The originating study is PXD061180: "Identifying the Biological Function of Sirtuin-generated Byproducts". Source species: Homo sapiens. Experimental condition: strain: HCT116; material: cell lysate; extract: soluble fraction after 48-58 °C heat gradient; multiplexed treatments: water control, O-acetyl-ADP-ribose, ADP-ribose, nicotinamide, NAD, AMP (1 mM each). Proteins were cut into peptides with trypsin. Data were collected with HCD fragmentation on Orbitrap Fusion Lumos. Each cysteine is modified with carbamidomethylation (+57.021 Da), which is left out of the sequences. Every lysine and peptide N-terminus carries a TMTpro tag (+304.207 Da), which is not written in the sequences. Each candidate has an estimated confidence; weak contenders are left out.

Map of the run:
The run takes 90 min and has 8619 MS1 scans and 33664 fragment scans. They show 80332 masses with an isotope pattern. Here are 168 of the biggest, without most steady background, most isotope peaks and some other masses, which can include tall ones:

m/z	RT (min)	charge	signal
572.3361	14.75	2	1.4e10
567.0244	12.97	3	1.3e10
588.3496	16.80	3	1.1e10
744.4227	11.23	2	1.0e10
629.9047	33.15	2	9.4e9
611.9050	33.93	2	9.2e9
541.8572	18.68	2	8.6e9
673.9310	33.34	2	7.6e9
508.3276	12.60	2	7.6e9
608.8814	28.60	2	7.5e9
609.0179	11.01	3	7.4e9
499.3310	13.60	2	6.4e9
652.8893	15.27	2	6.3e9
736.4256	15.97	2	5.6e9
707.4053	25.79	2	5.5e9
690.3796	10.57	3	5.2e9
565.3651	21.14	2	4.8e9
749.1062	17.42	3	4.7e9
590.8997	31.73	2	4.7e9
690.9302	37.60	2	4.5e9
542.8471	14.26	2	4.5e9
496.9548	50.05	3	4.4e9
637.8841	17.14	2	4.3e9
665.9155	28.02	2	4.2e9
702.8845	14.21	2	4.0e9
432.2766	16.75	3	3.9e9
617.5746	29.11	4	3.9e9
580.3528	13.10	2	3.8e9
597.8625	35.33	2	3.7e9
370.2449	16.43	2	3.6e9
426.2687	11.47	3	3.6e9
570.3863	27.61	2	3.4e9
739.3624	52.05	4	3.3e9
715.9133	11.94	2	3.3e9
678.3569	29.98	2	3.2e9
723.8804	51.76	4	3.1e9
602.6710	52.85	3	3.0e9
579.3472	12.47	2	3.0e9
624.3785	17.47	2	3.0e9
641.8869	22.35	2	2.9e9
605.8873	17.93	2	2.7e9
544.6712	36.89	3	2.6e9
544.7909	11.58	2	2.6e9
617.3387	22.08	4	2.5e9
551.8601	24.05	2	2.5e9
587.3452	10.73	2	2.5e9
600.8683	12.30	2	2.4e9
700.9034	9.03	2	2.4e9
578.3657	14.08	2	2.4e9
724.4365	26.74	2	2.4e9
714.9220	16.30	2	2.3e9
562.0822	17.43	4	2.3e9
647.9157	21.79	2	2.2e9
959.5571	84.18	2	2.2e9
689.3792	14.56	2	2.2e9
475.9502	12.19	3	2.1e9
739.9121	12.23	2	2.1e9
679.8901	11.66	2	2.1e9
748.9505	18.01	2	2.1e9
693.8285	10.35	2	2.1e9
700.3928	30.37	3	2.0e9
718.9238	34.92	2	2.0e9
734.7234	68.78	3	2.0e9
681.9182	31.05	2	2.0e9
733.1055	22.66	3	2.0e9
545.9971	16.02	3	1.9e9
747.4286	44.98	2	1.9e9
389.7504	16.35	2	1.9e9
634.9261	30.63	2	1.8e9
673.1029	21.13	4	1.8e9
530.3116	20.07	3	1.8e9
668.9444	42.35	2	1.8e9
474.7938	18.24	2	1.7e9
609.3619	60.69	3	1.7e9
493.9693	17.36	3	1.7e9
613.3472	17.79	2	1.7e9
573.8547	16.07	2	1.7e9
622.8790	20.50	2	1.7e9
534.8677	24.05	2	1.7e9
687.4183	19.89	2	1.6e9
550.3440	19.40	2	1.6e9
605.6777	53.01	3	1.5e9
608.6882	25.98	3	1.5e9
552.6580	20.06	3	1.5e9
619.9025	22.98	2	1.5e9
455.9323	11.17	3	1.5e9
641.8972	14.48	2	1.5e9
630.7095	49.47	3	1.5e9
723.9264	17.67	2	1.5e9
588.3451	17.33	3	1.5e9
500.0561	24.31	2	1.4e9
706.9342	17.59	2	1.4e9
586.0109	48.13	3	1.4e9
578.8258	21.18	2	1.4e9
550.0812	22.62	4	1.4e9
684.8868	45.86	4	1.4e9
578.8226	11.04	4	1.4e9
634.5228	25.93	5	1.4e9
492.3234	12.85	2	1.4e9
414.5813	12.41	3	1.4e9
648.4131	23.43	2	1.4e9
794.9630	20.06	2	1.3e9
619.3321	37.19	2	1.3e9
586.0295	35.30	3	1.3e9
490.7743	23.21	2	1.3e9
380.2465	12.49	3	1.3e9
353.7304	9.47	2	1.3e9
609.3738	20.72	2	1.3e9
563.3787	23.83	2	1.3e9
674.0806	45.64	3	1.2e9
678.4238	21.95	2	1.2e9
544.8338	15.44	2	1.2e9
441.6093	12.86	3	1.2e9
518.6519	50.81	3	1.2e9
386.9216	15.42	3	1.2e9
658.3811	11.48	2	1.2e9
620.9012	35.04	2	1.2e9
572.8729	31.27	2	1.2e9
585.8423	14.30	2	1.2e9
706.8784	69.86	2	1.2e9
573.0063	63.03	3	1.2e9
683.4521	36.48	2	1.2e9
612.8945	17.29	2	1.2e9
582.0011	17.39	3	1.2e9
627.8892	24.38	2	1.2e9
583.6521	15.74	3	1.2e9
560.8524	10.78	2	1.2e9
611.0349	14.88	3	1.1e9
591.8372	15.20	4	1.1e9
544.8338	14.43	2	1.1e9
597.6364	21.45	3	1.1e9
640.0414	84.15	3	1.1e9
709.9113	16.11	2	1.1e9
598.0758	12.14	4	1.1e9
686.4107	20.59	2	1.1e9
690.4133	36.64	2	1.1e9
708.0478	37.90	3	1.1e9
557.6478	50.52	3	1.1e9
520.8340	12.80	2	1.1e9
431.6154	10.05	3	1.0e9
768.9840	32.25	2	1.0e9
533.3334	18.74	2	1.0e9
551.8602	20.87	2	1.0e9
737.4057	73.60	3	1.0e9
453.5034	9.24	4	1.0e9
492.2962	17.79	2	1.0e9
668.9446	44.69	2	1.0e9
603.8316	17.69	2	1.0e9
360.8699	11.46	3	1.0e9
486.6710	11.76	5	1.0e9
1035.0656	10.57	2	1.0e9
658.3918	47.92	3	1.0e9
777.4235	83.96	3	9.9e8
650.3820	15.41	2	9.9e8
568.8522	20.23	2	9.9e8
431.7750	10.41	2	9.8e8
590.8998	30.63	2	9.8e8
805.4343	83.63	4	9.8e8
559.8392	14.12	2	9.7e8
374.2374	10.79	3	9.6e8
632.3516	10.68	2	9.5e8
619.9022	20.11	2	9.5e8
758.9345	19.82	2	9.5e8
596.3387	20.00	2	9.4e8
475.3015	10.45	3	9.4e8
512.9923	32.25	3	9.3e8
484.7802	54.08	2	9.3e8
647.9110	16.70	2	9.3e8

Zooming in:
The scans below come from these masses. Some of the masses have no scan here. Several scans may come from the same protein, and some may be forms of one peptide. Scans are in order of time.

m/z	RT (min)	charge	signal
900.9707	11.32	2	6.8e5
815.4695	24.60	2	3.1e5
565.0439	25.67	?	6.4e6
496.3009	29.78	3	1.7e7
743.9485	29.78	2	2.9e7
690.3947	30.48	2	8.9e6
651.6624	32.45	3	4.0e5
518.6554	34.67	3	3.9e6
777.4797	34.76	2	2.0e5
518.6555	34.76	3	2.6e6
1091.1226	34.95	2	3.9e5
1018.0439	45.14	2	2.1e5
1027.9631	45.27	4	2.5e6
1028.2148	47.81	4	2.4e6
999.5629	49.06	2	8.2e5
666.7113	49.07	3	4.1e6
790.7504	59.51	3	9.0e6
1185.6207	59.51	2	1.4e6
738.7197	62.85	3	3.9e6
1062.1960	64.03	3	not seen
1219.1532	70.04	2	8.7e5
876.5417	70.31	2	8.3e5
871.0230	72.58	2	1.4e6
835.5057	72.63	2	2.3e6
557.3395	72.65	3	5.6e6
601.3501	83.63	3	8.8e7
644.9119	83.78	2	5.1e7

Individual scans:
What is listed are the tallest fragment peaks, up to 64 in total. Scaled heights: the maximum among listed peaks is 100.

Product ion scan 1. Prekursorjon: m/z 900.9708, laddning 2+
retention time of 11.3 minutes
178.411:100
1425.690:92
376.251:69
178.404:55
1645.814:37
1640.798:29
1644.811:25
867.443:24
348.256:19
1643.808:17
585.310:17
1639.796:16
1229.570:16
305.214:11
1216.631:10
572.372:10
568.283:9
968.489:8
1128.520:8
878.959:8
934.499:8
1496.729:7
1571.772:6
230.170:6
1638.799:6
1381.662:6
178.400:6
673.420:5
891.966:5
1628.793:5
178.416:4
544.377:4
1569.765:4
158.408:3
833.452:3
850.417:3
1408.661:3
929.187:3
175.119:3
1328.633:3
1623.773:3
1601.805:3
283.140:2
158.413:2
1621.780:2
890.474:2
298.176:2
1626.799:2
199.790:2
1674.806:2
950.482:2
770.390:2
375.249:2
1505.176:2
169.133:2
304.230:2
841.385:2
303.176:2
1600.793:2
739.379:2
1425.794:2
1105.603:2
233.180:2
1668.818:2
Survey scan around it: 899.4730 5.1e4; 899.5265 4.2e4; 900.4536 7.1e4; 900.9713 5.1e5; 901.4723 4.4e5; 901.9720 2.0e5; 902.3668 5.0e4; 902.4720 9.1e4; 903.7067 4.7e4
Possible identities: {"APVTCTPGQPGQQR": "99%"}
Assigned peaks: 175.12 is y1; 283.14 is int. PGQ; 298.18 is int. PVT; 303.18 is y2; 305.21 is cleaved tag; 348.26 is a1; 376.25 is b1; 544.38 is a3; 568.28 is y5-NH3; 572.37 is b3; 585.31 is y5; 673.42 is b4; 770.39 is y7; 833.45 is b5; 850.42 is y8-NH3; 867.44 is y8; 891.97 is prec-H2O^2; 934.50 is b6; 950.48 is y9-H2O; 968.49 is y9; 1128.52 is y10; 1216.63 is b9; 1229.57 is y11; 1328.63 is y12; 1408.66 is y13-NH3; 1425.69 is y13

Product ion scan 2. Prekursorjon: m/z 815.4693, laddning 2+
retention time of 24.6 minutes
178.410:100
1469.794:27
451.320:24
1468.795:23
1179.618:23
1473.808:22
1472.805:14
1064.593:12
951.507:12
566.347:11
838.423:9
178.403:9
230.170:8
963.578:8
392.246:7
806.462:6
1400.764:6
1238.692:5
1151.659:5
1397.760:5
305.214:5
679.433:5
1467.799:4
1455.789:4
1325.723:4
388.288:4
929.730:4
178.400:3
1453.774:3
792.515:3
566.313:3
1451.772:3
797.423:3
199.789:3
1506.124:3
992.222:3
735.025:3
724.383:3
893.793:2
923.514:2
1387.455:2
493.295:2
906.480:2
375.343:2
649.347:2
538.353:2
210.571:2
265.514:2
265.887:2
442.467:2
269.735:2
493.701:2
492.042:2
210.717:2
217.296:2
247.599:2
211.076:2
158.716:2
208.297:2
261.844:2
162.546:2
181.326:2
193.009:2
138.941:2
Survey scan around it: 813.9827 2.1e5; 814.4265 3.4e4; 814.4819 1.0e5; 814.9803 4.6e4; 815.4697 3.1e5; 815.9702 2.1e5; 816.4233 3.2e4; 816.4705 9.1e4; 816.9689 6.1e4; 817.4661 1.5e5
Possible identities: {"SSSTGNLLDK": "99%"}
Assigned peaks: 305.21 is cleaved tag; 392.25 is b1; 451.32 is y1; 566.31 is b3; 566.35 is y2; 649.35 is b4-H2O; 679.43 is y3; 724.38 is b5; 792.52 is y4; 806.46 is prec-H2O^2; 838.42 is b6; 923.51 is a7; 951.51 is b7; 963.58 is y6; 1064.59 is b8; 1151.66 is y8; 1179.62 is b9; 1238.69 is y9

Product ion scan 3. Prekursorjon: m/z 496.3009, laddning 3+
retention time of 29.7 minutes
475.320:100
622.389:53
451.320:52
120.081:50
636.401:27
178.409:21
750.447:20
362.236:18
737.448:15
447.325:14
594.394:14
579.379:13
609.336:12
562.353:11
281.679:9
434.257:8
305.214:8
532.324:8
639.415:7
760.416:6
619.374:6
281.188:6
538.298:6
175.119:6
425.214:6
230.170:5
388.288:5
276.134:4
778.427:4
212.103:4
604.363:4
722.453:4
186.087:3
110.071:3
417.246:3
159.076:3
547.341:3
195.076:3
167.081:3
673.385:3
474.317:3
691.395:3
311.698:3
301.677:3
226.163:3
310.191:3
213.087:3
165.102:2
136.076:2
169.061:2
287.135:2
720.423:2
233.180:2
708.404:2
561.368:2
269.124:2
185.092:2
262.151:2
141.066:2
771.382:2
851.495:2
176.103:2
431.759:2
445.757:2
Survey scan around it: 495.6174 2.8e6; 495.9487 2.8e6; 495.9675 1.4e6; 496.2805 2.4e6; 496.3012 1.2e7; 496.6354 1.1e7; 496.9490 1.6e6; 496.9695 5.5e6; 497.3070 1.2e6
Possible identities: {"GLFQTGQK": "99%"}
Assigned peaks: 120.08 is F immonium; 141.07 is int. TG-H2O; 159.08 is int. TG; 186.09 is int. GQ; 226.16 is y1^2; 269.12 is int. QTG-H2O; 276.13 is int. FQ; 281.68 is y2-NH3^2; 287.14 is int. QTG; 305.21 is cleaved tag; 310.19 is y3-NH3^2; 362.24 is b1; 447.33 is a2; 451.32 is y1; 475.32 is b2; 561.37 is y2-H2O; 562.35 is y2-NH3; 579.38 is y2; 594.39 is a3; 619.37 is y3-NH3; 622.39 is b3; 636.40 is y3; 720.42 is y4-NH3; 722.45 is a4; 737.45 is y4; 750.45 is b4; 851.50 is b5

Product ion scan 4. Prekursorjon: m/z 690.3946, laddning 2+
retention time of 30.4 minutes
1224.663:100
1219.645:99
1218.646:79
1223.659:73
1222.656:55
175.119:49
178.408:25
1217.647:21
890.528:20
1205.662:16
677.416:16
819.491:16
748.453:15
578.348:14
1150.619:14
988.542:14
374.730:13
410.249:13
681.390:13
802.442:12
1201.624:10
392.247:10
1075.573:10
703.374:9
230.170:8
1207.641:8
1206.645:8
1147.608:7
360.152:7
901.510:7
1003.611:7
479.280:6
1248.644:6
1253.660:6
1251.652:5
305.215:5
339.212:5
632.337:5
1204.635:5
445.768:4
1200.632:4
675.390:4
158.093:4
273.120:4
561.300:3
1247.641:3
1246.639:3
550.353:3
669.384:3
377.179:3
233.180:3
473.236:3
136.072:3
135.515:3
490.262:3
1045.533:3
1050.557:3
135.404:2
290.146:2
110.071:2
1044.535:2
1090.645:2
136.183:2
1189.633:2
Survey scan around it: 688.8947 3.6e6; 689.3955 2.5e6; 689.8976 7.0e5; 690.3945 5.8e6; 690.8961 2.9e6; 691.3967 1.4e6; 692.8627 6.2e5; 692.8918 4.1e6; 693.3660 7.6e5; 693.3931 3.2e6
Possible identities: {"SSVVAAALSDR": "99%"}
Assigned peaks: 158.09 is y1-NH3; 175.12 is y1; 273.12 is y2-NH3; 290.15 is y2; 305.22 is cleaved tag; 360.15 is y3-NH3; 377.18 is y3; 392.25 is b1; 473.24 is y4-NH3; 479.28 is b2; 490.26 is y4; 550.35 is a3; 561.30 is y5; 578.35 is b3; 632.34 is y6; 677.42 is b4; 681.39 is prec-H2O^2; 703.37 is y7; 748.45 is b5; 802.44 is y8; 819.49 is b6; 890.53 is b7; 901.51 is y9; 988.54 is y10; 1003.61 is b8; 1090.65 is b9; 1205.66 is b10

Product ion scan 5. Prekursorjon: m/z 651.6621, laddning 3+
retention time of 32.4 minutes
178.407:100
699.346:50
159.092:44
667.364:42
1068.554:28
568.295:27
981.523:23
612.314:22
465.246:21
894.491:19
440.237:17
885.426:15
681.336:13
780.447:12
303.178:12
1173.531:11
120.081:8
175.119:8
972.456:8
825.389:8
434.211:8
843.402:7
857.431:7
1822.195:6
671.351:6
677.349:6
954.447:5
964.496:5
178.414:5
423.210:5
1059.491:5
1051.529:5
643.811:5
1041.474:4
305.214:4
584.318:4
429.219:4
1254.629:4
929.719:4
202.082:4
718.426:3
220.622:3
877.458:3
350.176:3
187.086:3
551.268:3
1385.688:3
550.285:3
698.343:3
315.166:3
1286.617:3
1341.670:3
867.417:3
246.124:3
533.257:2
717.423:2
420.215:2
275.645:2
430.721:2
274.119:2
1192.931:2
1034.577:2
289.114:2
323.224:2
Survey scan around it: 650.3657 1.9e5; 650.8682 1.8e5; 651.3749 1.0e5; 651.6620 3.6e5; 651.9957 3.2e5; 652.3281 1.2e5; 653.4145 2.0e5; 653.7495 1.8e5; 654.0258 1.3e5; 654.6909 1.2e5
Possible identities: {"CFSWSSNLVQHQR": "99%"}
Assigned peaks: 120.08 is F immonium; 159.09 is W immonium; 175.12 is y1; 202.08 is int. SN; 220.62 is y3^2; 246.12 is int. SW-CO; 274.12 is int. SW; 289.11 is int. SSN; 303.18 is y2; 305.21 is cleaved tag; 315.17 is int. SNL; 423.21 is y3-NH3; 440.24 is y3; 465.25 is b1; 550.29 is y4-H2O; 551.27 is y4-NH3; 568.30 is y4; 584.32 is a2; 612.31 is b2; 667.36 is y5; 671.35 is a3; 681.34 is b3-H2O; 699.35 is b3; 780.45 is y6; 857.43 is a4; 867.42 is b4-H2O; 877.46 is y7-NH3; 885.43 is b4; 894.49 is y7; 954.45 is b5-H2O; 964.50 is y8-NH3; 972.46 is b5; 981.52 is y8; 1041.47 is b6-H2O; 1051.53 is y9-NH3; 1059.49 is b6; 1068.55 is y9; 1173.53 is b7; 1254.63 is y10; 1286.62 is b8; 1341.67 is y11; 1385.69 is b9

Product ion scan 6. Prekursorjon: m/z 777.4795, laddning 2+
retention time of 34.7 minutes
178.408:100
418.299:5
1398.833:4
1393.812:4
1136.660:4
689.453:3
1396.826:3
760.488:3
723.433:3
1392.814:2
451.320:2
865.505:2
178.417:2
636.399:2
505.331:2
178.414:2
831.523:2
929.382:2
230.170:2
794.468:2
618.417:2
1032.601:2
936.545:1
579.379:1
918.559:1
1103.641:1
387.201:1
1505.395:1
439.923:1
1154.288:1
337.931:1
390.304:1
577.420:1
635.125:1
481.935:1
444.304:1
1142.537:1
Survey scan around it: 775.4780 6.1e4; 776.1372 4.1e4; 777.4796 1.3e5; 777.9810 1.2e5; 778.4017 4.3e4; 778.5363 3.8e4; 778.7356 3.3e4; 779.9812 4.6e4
Possible identities: {"ISLAAASGGAK": "99%"}
Assigned peaks: 390.30 is a1; 418.30 is b1; 451.32 is y1; 505.33 is b2; 579.38 is y3; 618.42 is b3; 636.40 is y4; 689.45 is b4; 723.43 is y5; 760.49 is b5; 794.47 is y6; 831.52 is b6; 865.51 is y7; 918.56 is b7; 936.55 is y8; 1032.60 is b9; 1103.64 is b10; 1136.66 is y10

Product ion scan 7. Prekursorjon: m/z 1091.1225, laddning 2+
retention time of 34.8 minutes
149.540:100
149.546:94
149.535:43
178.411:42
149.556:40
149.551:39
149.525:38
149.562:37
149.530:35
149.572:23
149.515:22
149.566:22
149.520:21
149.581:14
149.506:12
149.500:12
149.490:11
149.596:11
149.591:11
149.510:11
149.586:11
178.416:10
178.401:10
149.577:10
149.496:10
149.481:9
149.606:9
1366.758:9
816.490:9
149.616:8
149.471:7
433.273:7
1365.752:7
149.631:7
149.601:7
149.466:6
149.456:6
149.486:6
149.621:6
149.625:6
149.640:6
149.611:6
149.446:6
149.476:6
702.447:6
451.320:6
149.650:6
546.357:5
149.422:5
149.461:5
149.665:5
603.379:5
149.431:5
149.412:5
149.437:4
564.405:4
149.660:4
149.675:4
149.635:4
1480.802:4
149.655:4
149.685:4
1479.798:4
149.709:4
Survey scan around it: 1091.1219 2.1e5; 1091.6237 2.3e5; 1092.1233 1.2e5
Possible identities: {"QLGVNPSTTGTQELK": "75%"}
Assigned peaks: 433.27 is b1; 451.32 is y1; 546.36 is b2; 564.41 is y2; 603.38 is b3; 702.45 is b4; 816.49 is b5; 1365.75 is y10; 1366.76 is y10 isotope; 1479.80 is y11; 1480.80 is y11 isotope

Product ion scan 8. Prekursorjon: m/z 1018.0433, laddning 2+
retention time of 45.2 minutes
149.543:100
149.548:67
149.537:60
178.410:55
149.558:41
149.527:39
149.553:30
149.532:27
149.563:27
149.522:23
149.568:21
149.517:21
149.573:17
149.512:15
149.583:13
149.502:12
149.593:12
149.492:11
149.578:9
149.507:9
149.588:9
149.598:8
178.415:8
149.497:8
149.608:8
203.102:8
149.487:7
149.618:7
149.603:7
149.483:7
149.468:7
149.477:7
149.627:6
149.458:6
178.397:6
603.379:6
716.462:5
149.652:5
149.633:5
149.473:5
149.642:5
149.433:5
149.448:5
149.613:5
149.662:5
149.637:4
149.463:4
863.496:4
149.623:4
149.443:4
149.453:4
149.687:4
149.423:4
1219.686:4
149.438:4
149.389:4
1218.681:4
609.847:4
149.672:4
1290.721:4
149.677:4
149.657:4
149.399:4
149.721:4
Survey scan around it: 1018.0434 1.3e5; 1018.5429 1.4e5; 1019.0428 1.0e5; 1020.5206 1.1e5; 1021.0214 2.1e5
Possible identities: {"AVQLM(ox)QQVASNGATLPS": "30%"}
Assigned peaks: 203.10 is y2; 603.38 is b3; 716.46 is b4; 863.50 is b5; 1218.68 is b8; 1219.69 is b8 isotope

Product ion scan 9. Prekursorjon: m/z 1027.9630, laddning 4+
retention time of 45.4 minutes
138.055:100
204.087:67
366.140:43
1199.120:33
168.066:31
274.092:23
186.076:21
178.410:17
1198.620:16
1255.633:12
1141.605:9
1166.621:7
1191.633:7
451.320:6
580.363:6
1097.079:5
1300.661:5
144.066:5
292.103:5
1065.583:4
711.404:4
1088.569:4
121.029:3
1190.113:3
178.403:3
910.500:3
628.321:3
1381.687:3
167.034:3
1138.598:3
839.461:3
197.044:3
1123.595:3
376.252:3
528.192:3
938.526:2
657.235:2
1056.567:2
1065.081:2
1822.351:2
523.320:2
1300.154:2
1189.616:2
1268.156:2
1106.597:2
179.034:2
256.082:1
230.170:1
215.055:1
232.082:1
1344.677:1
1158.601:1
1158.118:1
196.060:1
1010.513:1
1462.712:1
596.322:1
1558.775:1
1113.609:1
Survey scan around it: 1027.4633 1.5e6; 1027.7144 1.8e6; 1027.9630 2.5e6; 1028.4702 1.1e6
Possible identities: {"AFN(HexNAc4Hex5NeuAc1)STLPTM(ox)AQMEK as its M+2 isotope": "90%"}
Assigned peaks: 138.06 is oxonium HexNAc fragment; 144.07 is oxonium HexNAc fragment; 168.07 is oxonium HexNAc-2H2O; 186.08 is oxonium HexNAc-H2O; 204.09 is oxonium HexNAc; 274.09 is oxonium NeuAc-H2O; 292.10 is oxonium NeuAc; 366.14 is oxonium HexHexNAc; 376.25 is b1; 451.32 is y1; 523.32 is b2; 528.19 is oxonium Hex2HexNAc; 580.36 is y2; 596.32 is y8-CH4SO^2; 628.32 is y8^2; 657.24 is oxonium HexHexNAcNeuAc; 711.40 is y3; 839.46 is y4; 910.50 is y5; 938.53 is b6; 1097.08 is Y0^2; 1191.63 is y8-CH4SO; 1198.62 is Y1^2; 1199.12 is Y1^2 isotope; 1255.63 is y8; 1300.15 is Y2^2; 1300.66 is Y2^2 isotope

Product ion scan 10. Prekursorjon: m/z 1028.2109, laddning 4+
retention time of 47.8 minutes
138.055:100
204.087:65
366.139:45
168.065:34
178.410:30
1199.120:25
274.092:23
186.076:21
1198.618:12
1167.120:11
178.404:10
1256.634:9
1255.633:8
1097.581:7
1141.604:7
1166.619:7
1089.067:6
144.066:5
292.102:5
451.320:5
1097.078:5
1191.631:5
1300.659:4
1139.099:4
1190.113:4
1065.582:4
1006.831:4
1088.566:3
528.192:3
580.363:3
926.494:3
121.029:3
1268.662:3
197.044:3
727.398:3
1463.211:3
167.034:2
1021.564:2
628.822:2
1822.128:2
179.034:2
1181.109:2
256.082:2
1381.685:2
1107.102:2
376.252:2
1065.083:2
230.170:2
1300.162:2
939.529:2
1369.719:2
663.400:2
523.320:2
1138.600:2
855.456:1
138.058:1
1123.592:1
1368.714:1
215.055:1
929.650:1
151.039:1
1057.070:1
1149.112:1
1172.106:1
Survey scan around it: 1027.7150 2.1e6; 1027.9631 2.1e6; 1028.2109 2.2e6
Possible identities: {"AFNSTLPTMAQM(ox)EK carrying about 1915 Da of N-glycan of unsettled composition, taking the precursor as the M+2 isotope peak": "90%"}
Assigned peaks: 138.06 is oxonium HexNAc fragment; 144.07 is oxonium HexNAc fragment; 168.07 is oxonium HexNAc-2H2O; 186.08 is oxonium HexNAc-H2O; 204.09 is oxonium HexNAc; 366.14 is oxonium HexHexNAc; 376.25 is b1; 451.32 is y1; 523.32 is b2; 528.19 is oxonium Hex2HexNAc; 580.36 is y2; 663.40 is y3-CH4SO; 727.40 is y3; 855.46 is y4; 926.49 is y5; 1097.08 is Y0^2; 1097.58 is Y0^2 isotope; 1191.63 is y8-CH4SO; 1198.62 is Y1^2; 1199.12 is Y1^2 isotope; 1255.63 is y8; 1256.63 is y8 isotope; 1300.16 is Y2^2; 1300.66 is Y2^2 isotope; 1368.71 is y9; 1369.72 is y9 isotope

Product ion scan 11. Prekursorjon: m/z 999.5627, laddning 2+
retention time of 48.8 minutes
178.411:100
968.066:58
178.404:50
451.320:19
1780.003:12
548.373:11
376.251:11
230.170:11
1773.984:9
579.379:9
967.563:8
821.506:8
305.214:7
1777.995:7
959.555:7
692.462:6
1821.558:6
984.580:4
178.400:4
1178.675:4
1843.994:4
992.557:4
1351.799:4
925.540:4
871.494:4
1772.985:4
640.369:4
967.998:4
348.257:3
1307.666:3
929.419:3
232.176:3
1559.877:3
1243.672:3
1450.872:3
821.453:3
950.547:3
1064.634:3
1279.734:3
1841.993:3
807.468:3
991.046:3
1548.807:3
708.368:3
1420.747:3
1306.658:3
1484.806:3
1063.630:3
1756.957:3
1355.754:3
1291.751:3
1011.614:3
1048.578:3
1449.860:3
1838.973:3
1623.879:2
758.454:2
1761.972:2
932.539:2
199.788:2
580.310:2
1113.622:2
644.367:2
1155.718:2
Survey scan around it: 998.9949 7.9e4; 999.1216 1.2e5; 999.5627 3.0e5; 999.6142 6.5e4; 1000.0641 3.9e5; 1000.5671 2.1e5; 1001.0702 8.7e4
Possible identities: {"AGM(ox)QLNLEELQK": "99%"}
Assigned peaks: 305.21 is cleaved tag; 348.26 is a1; 376.25 is b1; 451.32 is y1; 579.38 is y2; 580.31 is b3; 644.37 is b4-CH4SO; 692.46 is y3; 708.37 is b4; 821.45 is b5; 821.51 is y4; 871.49 is b6-CH4SO; 932.54 is y5-H2O; 950.55 is y5; 967.56 is prec-CH4SO^2; 984.58 is b7-CH4SO; 991.05 is prec-NH3^2; 1048.58 is b7; 1063.63 is y6; 1064.63 is y6 isotope; 1113.62 is b8-CH4SO; 1306.66 is b9; 1307.67 is b9 isotope; 1355.75 is b10-CH4SO

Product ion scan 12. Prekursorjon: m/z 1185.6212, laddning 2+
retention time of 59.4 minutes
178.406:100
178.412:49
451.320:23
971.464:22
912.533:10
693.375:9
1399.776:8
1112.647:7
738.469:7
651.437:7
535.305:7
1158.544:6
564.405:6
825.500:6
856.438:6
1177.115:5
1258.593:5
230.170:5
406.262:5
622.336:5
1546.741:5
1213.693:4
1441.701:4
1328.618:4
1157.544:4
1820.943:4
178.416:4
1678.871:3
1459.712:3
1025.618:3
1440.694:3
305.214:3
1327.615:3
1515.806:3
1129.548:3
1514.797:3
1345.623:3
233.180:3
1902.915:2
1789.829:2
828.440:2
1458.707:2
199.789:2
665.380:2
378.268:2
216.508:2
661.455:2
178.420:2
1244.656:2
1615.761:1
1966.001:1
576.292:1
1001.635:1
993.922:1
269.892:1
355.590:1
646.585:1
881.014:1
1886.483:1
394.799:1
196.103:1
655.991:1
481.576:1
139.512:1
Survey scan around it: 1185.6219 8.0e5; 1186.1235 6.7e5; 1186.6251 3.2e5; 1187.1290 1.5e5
Possible identities: {"TESAYDWTSLSSSSIK": "99%"}
Assigned peaks: 305.21 is cleaved tag; 378.27 is a1; 406.26 is b1; 451.32 is y1; 535.31 is b2; 564.41 is y2; 622.34 is b3; 651.44 is y3; 665.38 is a4; 693.38 is b4; 738.47 is y4; 825.50 is y5; 828.44 is a5; 856.44 is b5; 912.53 is y6; 971.46 is b6; 1025.62 is y7; 1112.65 is y8; 1129.55 is a7; 1157.54 is b7; 1177.12 is prec-NH3^2; 1213.69 is y9; 1258.59 is b8; 1327.62 is b9-H2O; 1328.62 is b9-H2O isotope; 1345.62 is b9; 1399.78 is y10; 1440.69 is b10-H2O; 1441.70 is b10-H2O isotope; 1458.71 is b10; 1459.71 is b10 isotope; 1514.80 is y11; 1515.81 is y11 isotope

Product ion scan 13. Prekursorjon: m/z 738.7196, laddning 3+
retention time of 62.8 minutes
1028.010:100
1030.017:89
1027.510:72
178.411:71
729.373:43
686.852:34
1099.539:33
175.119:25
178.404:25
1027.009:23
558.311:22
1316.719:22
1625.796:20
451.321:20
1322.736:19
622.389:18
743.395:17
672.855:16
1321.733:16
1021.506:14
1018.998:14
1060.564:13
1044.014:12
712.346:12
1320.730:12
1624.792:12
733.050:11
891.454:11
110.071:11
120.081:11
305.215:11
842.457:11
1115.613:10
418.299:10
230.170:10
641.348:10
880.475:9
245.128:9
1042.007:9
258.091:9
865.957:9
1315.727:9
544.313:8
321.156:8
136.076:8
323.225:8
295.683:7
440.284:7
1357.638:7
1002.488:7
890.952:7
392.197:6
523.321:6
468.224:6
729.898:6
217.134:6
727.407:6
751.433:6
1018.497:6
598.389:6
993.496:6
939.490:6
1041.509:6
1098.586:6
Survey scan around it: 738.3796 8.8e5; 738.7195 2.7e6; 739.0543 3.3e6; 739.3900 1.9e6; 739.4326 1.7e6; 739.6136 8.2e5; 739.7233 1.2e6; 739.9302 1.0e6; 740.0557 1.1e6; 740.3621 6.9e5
Possible identities: {"ERPGLGSNPCIPFFYR": "99%"}
Assigned peaks: 120.08 is F immonium; 136.08 is Y immonium; 175.12 is y1; 295.68 is b2^2; 305.22 is cleaved tag; 321.16 is y2-NH3; 392.20 is int. PFF; 468.22 is y3-NH3; 558.31 is b8^2; 686.85 is b10^2; 712.35 is y5-NH3; 727.41 is b4-NH3; 729.37 is y5; 733.05 is prec-NH3^3; 743.40 is b11^2; 842.46 is y6; 890.95 is y15^2; 891.45 is y15^2 isotope; 1002.49 is y7; 1098.59 is b8-NH3; 1099.54 is y8; 1115.61 is b8; 1357.64 is y11; 1624.79 is y14; 1625.80 is y14 isotope

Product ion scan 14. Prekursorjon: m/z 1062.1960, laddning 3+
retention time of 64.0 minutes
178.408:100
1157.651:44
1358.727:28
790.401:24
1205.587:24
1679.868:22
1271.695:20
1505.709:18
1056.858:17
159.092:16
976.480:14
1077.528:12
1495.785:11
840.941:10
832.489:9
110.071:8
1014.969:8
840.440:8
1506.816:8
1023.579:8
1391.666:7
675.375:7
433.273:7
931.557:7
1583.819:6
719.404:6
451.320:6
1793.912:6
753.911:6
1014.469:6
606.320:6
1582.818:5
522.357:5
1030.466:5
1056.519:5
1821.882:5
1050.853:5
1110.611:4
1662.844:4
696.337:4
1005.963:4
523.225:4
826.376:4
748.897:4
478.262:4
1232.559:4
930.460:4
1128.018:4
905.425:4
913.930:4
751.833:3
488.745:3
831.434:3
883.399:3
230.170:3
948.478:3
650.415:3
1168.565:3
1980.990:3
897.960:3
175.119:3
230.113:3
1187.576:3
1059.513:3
Possible identities: {"QNQDWTQWNPSHSNPEVLLQTTTR": "99%"}
Assigned peaks: 110.07 is H immonium; 159.09 is W immonium; 175.12 is y1; 230.11 is int. TQ; 433.27 is b1; 478.26 is y4; 523.23 is int. PSHSN; 606.32 is y5; 675.38 is b3; 719.40 is y6; 790.40 is b4; 831.43 is y15-H2O^2; 832.49 is y7; 840.44 is y15^2; 840.94 is y15^2 isotope; 905.43 is b12-NH3^2; 913.93 is b12^2; 931.56 is y8; 976.48 is b5; 1005.96 is b14-NH3^2; 1014.47 is b14^2; 1014.97 is b14^2 isotope; 1056.52 is prec-NH3^3; 1056.86 is prec-NH3^3 isotope; 1059.51 is b6-H2O; 1077.53 is b6; 1157.65 is y10; 1187.58 is b7-H2O; 1205.59 is b7; 1271.70 is y11; 1358.73 is y12; 1391.67 is b8; 1495.79 is y13; 1505.71 is b9; 1582.82 is y14; 1583.82 is y14 isotope; 1662.84 is y15-NH3; 1679.87 is y15; 1793.91 is y16

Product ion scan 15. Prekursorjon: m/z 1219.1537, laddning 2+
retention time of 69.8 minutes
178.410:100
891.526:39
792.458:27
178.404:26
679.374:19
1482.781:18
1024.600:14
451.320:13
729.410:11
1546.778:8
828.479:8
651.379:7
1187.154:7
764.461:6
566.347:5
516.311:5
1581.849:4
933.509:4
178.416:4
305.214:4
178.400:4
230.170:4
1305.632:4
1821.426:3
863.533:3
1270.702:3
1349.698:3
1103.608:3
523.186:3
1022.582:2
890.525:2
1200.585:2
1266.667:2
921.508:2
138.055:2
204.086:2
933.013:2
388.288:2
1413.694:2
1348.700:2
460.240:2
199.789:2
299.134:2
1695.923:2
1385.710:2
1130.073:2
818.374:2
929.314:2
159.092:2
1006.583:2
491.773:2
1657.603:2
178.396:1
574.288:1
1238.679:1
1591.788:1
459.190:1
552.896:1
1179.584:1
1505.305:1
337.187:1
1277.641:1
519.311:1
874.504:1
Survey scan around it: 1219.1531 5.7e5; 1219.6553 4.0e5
Possible identities: {"PNYIVPDYM(ox)PVVYDK": "99%"}
Assigned peaks: 305.21 is cleaved tag; 451.32 is y1; 516.31 is b2; 523.19 is int. PDYM(ox); 566.35 is y2; 574.29 is int. PVVYD; 651.38 is a3; 679.37 is b3; 729.41 is y3; 764.46 is a4; 792.46 is b4; 828.48 is y4; 863.53 is a5; 874.50 is b5-NH3; 891.53 is b5; 1006.58 is y6-H2O; 1024.60 is y6; 1103.61 is b7; 1187.15 is prec-CH4SO^2; 1238.68 is a8; 1266.67 is b8; 1270.70 is y8-CH4SO; 1349.70 is b9-CH4SO; 1385.71 is a9; 1413.69 is b9; 1482.78 is y10-CH4SO; 1546.78 is y10; 1581.85 is y11-CH4SO

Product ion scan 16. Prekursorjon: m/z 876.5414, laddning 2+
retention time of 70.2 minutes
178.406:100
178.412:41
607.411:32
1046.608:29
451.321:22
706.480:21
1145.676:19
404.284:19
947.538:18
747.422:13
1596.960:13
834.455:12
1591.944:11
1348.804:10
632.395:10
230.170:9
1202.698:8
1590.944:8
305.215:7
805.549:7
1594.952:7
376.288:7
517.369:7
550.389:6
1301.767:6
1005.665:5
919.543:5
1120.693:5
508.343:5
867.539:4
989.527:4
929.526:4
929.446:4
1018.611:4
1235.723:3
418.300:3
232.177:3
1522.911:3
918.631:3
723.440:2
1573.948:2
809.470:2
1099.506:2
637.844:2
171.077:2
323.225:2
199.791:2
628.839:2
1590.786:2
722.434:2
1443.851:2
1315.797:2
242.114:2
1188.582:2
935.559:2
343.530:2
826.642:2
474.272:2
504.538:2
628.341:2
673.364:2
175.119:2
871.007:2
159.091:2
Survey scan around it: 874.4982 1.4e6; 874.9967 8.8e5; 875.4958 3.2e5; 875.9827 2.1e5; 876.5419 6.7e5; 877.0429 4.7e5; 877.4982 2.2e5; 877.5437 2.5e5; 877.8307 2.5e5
Possible identities: {"VIDDSLVVGVK": "99%"}
Assigned peaks: 305.22 is cleaved tag; 376.29 is a1; 404.28 is b1; 451.32 is y1; 517.37 is b2; 550.39 is y2; 607.41 is y3; 632.40 is b3; 706.48 is y4; 747.42 is b4; 805.55 is y5; 834.46 is b5; 867.54 is prec-H2O^2; 918.63 is y6; 919.54 is a6; 929.53 is b6-H2O; 947.54 is b6; 1005.67 is y7; 1018.61 is a7; 1046.61 is b7; 1120.69 is y8; 1145.68 is b8; 1202.70 is b9; 1235.72 is y9; 1301.77 is b10; 1348.80 is y10

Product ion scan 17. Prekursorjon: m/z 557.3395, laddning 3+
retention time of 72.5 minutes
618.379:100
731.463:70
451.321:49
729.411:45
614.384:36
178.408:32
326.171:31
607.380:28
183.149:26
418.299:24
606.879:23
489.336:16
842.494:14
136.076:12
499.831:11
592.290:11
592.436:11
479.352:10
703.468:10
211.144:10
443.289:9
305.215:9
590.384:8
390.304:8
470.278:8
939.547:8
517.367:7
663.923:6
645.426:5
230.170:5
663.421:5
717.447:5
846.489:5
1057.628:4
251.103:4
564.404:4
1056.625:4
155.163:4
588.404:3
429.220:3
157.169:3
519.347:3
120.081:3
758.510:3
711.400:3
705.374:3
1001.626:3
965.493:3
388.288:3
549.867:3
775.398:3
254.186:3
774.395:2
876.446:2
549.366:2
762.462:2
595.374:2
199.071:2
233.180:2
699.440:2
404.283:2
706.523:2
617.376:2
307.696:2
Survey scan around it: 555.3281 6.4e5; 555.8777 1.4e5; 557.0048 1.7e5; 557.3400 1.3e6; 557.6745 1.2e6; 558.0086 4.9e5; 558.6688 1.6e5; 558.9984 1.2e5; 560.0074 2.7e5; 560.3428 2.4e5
Possible identities: {"IAELPLDYK": "99%"}
Assigned peaks: 136.08 is Y immonium; 183.15 is int. LP-CO; 211.14 is int. LP; 305.22 is cleaved tag; 307.70 is y2^2; 326.17 is int. PLD; 390.30 is a1; 418.30 is b1; 451.32 is y1; 470.28 is y5^2; 489.34 is b2; 590.38 is a3; 614.38 is y2; 618.38 is b3; 703.47 is a4; 711.40 is y3-H2O; 729.41 is y3; 731.46 is b4; 842.49 is y4; 939.55 is y5; 1056.63 is b7; 1057.63 is b7 isotope

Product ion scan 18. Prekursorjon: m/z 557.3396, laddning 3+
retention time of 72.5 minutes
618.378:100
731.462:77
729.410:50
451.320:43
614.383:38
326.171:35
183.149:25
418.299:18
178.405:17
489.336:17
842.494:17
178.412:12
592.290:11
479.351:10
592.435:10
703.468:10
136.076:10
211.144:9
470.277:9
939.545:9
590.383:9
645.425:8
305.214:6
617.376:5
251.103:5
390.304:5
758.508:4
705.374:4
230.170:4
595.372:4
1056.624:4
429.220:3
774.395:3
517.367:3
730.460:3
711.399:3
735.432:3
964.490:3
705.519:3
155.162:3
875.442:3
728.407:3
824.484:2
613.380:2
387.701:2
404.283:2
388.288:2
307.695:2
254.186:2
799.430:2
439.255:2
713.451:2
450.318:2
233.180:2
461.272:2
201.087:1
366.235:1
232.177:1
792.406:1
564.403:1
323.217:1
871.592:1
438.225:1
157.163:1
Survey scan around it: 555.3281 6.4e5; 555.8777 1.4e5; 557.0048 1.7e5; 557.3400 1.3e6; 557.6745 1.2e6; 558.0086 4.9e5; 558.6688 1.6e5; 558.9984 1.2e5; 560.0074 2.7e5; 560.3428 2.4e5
The same precursor as scan 17 and at about the same time. The peaks in common include that scan's b7, y1, y2, y2^2, y3, y4, y5 and y5^2.
Possible identities: {"IAELPLDYK": "99%"}
Assigned peaks: 136.08 is Y immonium; 183.15 is int. LP-CO; 201.09 is int. AE; 211.14 is int. LP; 305.21 is cleaved tag; 307.70 is y2^2; 326.17 is int. PLD; 390.30 is a1; 418.30 is b1; 439.26 is int. LPLD; 451.32 is y1; 461.27 is y5-H2O^2; 470.28 is y5^2; 489.34 is b2; 590.38 is a3; 614.38 is y2; 618.38 is b3; 703.47 is a4; 711.40 is y3-H2O; 713.45 is b4-H2O; 729.41 is y3; 731.46 is b4; 824.48 is y4-H2O; 842.49 is y4; 939.55 is y5; 1056.62 is b7

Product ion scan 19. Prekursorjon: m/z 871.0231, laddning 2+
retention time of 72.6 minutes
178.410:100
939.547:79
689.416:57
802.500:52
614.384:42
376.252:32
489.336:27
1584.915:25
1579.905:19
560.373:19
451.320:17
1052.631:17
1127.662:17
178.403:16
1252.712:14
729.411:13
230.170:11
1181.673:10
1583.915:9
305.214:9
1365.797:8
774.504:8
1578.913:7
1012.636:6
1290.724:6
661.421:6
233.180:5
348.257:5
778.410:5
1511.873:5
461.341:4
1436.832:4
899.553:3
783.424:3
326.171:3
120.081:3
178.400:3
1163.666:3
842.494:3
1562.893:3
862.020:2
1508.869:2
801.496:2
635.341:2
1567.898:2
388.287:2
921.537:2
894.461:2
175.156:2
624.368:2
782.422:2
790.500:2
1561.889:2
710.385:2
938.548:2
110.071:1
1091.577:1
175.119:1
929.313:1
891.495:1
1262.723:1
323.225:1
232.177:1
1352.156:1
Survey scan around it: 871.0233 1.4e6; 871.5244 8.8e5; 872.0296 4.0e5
Relative to scan 18, this peptide measures about 71.03 Da heavier. The peaks in common include scan 18's y1, y2, y3, y4 and y5. Moved by the same mass: scan 18's b1 to 489.34 (b2 here), b2 to 560.37 (b3 here), b3 to 689.42 (b4 here), b4 to 802.50 (b5 here), b7 to 1127.66 (b8 here).
Possible identities: {"AIAELPLDYK": "99%"}
Assigned peaks: 305.21 is cleaved tag; 326.17 is int. PLD; 348.26 is a1; 376.25 is b1; 451.32 is y1; 461.34 is a2; 489.34 is b2; 560.37 is b3; 614.38 is y2; 661.42 is a4; 689.42 is b4; 729.41 is y3; 774.50 is a5; 802.50 is b5; 842.49 is y4; 862.02 is prec-H2O^2; 899.55 is b6; 921.54 is y5-H2O; 939.55 is y5; 1012.64 is b7; 1052.63 is y6; 1127.66 is b8; 1163.67 is y7-H2O; 1181.67 is y7; 1252.71 is y8; 1290.72 is b9; 1365.80 is y9

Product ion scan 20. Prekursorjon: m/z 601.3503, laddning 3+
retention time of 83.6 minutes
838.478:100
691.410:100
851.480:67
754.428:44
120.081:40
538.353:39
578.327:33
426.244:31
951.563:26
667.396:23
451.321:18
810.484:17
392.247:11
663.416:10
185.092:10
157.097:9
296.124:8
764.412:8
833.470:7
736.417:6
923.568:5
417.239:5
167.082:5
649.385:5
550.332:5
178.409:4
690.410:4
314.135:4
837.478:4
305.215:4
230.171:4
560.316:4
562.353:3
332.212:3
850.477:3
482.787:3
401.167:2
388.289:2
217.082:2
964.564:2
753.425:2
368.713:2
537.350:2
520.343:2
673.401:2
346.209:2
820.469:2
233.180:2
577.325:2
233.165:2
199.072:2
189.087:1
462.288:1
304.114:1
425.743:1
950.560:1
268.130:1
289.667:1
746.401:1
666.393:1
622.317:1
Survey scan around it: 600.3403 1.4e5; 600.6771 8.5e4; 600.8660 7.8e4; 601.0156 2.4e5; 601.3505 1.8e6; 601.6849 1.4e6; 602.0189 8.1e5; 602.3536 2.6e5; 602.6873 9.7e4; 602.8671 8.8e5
Possible identities: {"SWLFLPSESK": "99%"}
Assigned peaks: 120.08 is F immonium; 157.10 is int. PS-CO; 167.08 is int. PS-H2O; 185.09 is int. PS; 189.09 is int. SE-CO; 199.07 is int. SE-H2O; 217.08 is int. SE; 296.12 is int. PSE-H2O; 304.11 is int. SES; 305.22 is cleaved tag; 314.14 is int. PSE; 368.71 is y4-H2O^2; 392.25 is b1; 401.17 is int. PSES; 417.24 is y5-H2O^2; 426.24 is y5^2; 451.32 is y1; 482.79 is y6^2; 520.34 is y2-H2O; 538.35 is y2; 550.33 is a2; 560.32 is b2-H2O; 578.33 is b2; 649.39 is y3-H2O; 663.42 is a3; 667.40 is y3; 673.40 is b3-H2O; 691.41 is b3; 736.42 is y4-H2O; 754.43 is y4; 810.48 is a4; 820.47 is b4-H2O; 833.47 is y5-H2O; 838.48 is b4; 851.48 is y5; 923.57 is a5; 951.56 is b5; 964.56 is y6

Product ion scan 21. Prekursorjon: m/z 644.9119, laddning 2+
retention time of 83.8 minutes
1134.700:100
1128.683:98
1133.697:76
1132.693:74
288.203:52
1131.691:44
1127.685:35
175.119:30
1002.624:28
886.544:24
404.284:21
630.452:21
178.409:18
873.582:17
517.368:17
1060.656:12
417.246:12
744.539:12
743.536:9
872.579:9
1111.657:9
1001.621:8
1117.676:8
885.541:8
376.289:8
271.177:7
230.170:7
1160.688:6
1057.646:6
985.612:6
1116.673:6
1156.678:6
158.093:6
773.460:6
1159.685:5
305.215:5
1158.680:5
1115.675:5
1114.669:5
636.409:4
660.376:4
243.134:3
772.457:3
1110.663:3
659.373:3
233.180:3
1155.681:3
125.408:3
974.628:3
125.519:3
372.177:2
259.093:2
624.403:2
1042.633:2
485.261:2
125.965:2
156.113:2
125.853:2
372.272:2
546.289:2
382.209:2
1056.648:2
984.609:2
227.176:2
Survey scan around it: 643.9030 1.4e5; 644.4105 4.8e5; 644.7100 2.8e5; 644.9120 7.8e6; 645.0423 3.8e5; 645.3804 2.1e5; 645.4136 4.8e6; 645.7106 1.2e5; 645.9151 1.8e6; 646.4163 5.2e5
Possible identities: {"VLILEELR": "99%"}
Assigned peaks: 158.09 is y1-NH3; 175.12 is y1; 271.18 is y2-NH3; 288.20 is y2; 305.22 is cleaved tag; 372.18 is int. LEE; 376.29 is a1; 404.28 is b1; 417.25 is y3; 485.26 is int. ILEE; 517.37 is b2; 546.29 is y4; 630.45 is b3; 659.37 is y5; 743.54 is b4; 772.46 is y6; 872.58 is b5; 885.54 is y7; 1001.62 is b6

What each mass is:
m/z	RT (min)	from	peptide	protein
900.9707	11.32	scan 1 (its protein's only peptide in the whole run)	APVTCTPGQPGQQR	MTG2 (rests on one peptide)
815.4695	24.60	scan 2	SSSTGNLLDK	BAIAP2
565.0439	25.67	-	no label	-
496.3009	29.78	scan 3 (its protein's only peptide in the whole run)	GLFQTGQK	GINS3 (rests on one peptide)
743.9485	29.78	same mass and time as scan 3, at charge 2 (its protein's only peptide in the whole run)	GLFQTGQK	GINS3 (rests on one peptide)
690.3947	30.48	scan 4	SSVVAAALSDR	FANCB
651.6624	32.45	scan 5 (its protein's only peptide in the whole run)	CFSWSSNLVQHQR	ZNF629 (rests on one peptide)
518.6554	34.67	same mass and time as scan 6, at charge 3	ISLAAASGGAK	DYNC1H1
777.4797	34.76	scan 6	ISLAAASGGAK	DYNC1H1
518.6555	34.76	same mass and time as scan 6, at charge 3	ISLAAASGGAK	DYNC1H1
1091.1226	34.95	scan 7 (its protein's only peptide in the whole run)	QLGVNPSTTGTQELK (uncertain)	PNKP, if the peptide is right (rests on one peptide)
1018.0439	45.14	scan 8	AVQLM(ox)QQVASNGATLPS (only a guess)	BAIAP2, if the peptide is right
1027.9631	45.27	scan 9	AFN(HexNAc4Hex5NeuAc1)STLPTM(ox)AQMEK as its M+2 isotope	CD44
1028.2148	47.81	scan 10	AFNSTLPTMAQM(ox)EK carrying about 1915 Da of N-glycan of unsettled composition, taking the precursor as the M+2 isotope peak	CD44
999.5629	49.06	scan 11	AGM(ox)QLNLEELQK	GOLGA2
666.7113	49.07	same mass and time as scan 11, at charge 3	AGM(ox)QLNLEELQK	GOLGA2
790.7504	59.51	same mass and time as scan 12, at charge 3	TESAYDWTSLSSSSIK	RAPH1
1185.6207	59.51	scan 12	TESAYDWTSLSSSSIK	RAPH1
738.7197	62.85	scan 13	ERPGLGSNPCIPFFYR	GOLGA2
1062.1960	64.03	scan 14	QNQDWTQWNPSHSNPEVLLQTTTR	CD44
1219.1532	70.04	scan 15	PNYIVPDYM(ox)PVVYDK	DYNC1H1
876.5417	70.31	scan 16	VIDDSLVVGVK	FANCB
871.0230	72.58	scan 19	AIAELPLDYK	NT5DC1
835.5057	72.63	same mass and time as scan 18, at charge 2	IAELPLDYK	NT5DC1
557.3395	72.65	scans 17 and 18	IAELPLDYK	NT5DC1
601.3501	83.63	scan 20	SWLFLPSESK	CD44
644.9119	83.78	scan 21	VLILEELR	NT5DC1

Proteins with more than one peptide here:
- Scans 4 and 16: 2 peptides of Fanconi anemia group B protein (FANCB, Q8NB91). These scans cover residues 482-492 and 795-805 of its 859 residues.
- Scans 6 and 15: 2 peptides of Cytoplasmic dynein 1 heavy chain 1 (DYNC1H1, Q14204). These scans cover residues 3118-3132 and 4492-4502 of its 4646 residues.
- Scans 9, 10, 14 and 20: 3 peptides of CD44 antigen (CD44, P16070). These scans cover residues 55-68, 246-255 and 320-343 of its 742 residues.
- Scans 11 and 13: 2 peptides of Golgin subfamily A member 2 (GOLGA2, Q08379). These scans cover residues 329-340 and 975-990 of its 1002 residues.
- Scans 17, 18, 19 and 21: 3 peptides of 5'-nucleotidase domain-containing protein 1 (NT5DC1, Q5TFE4). These scans cover residues 331-338 and 415-424 of its 455 residues.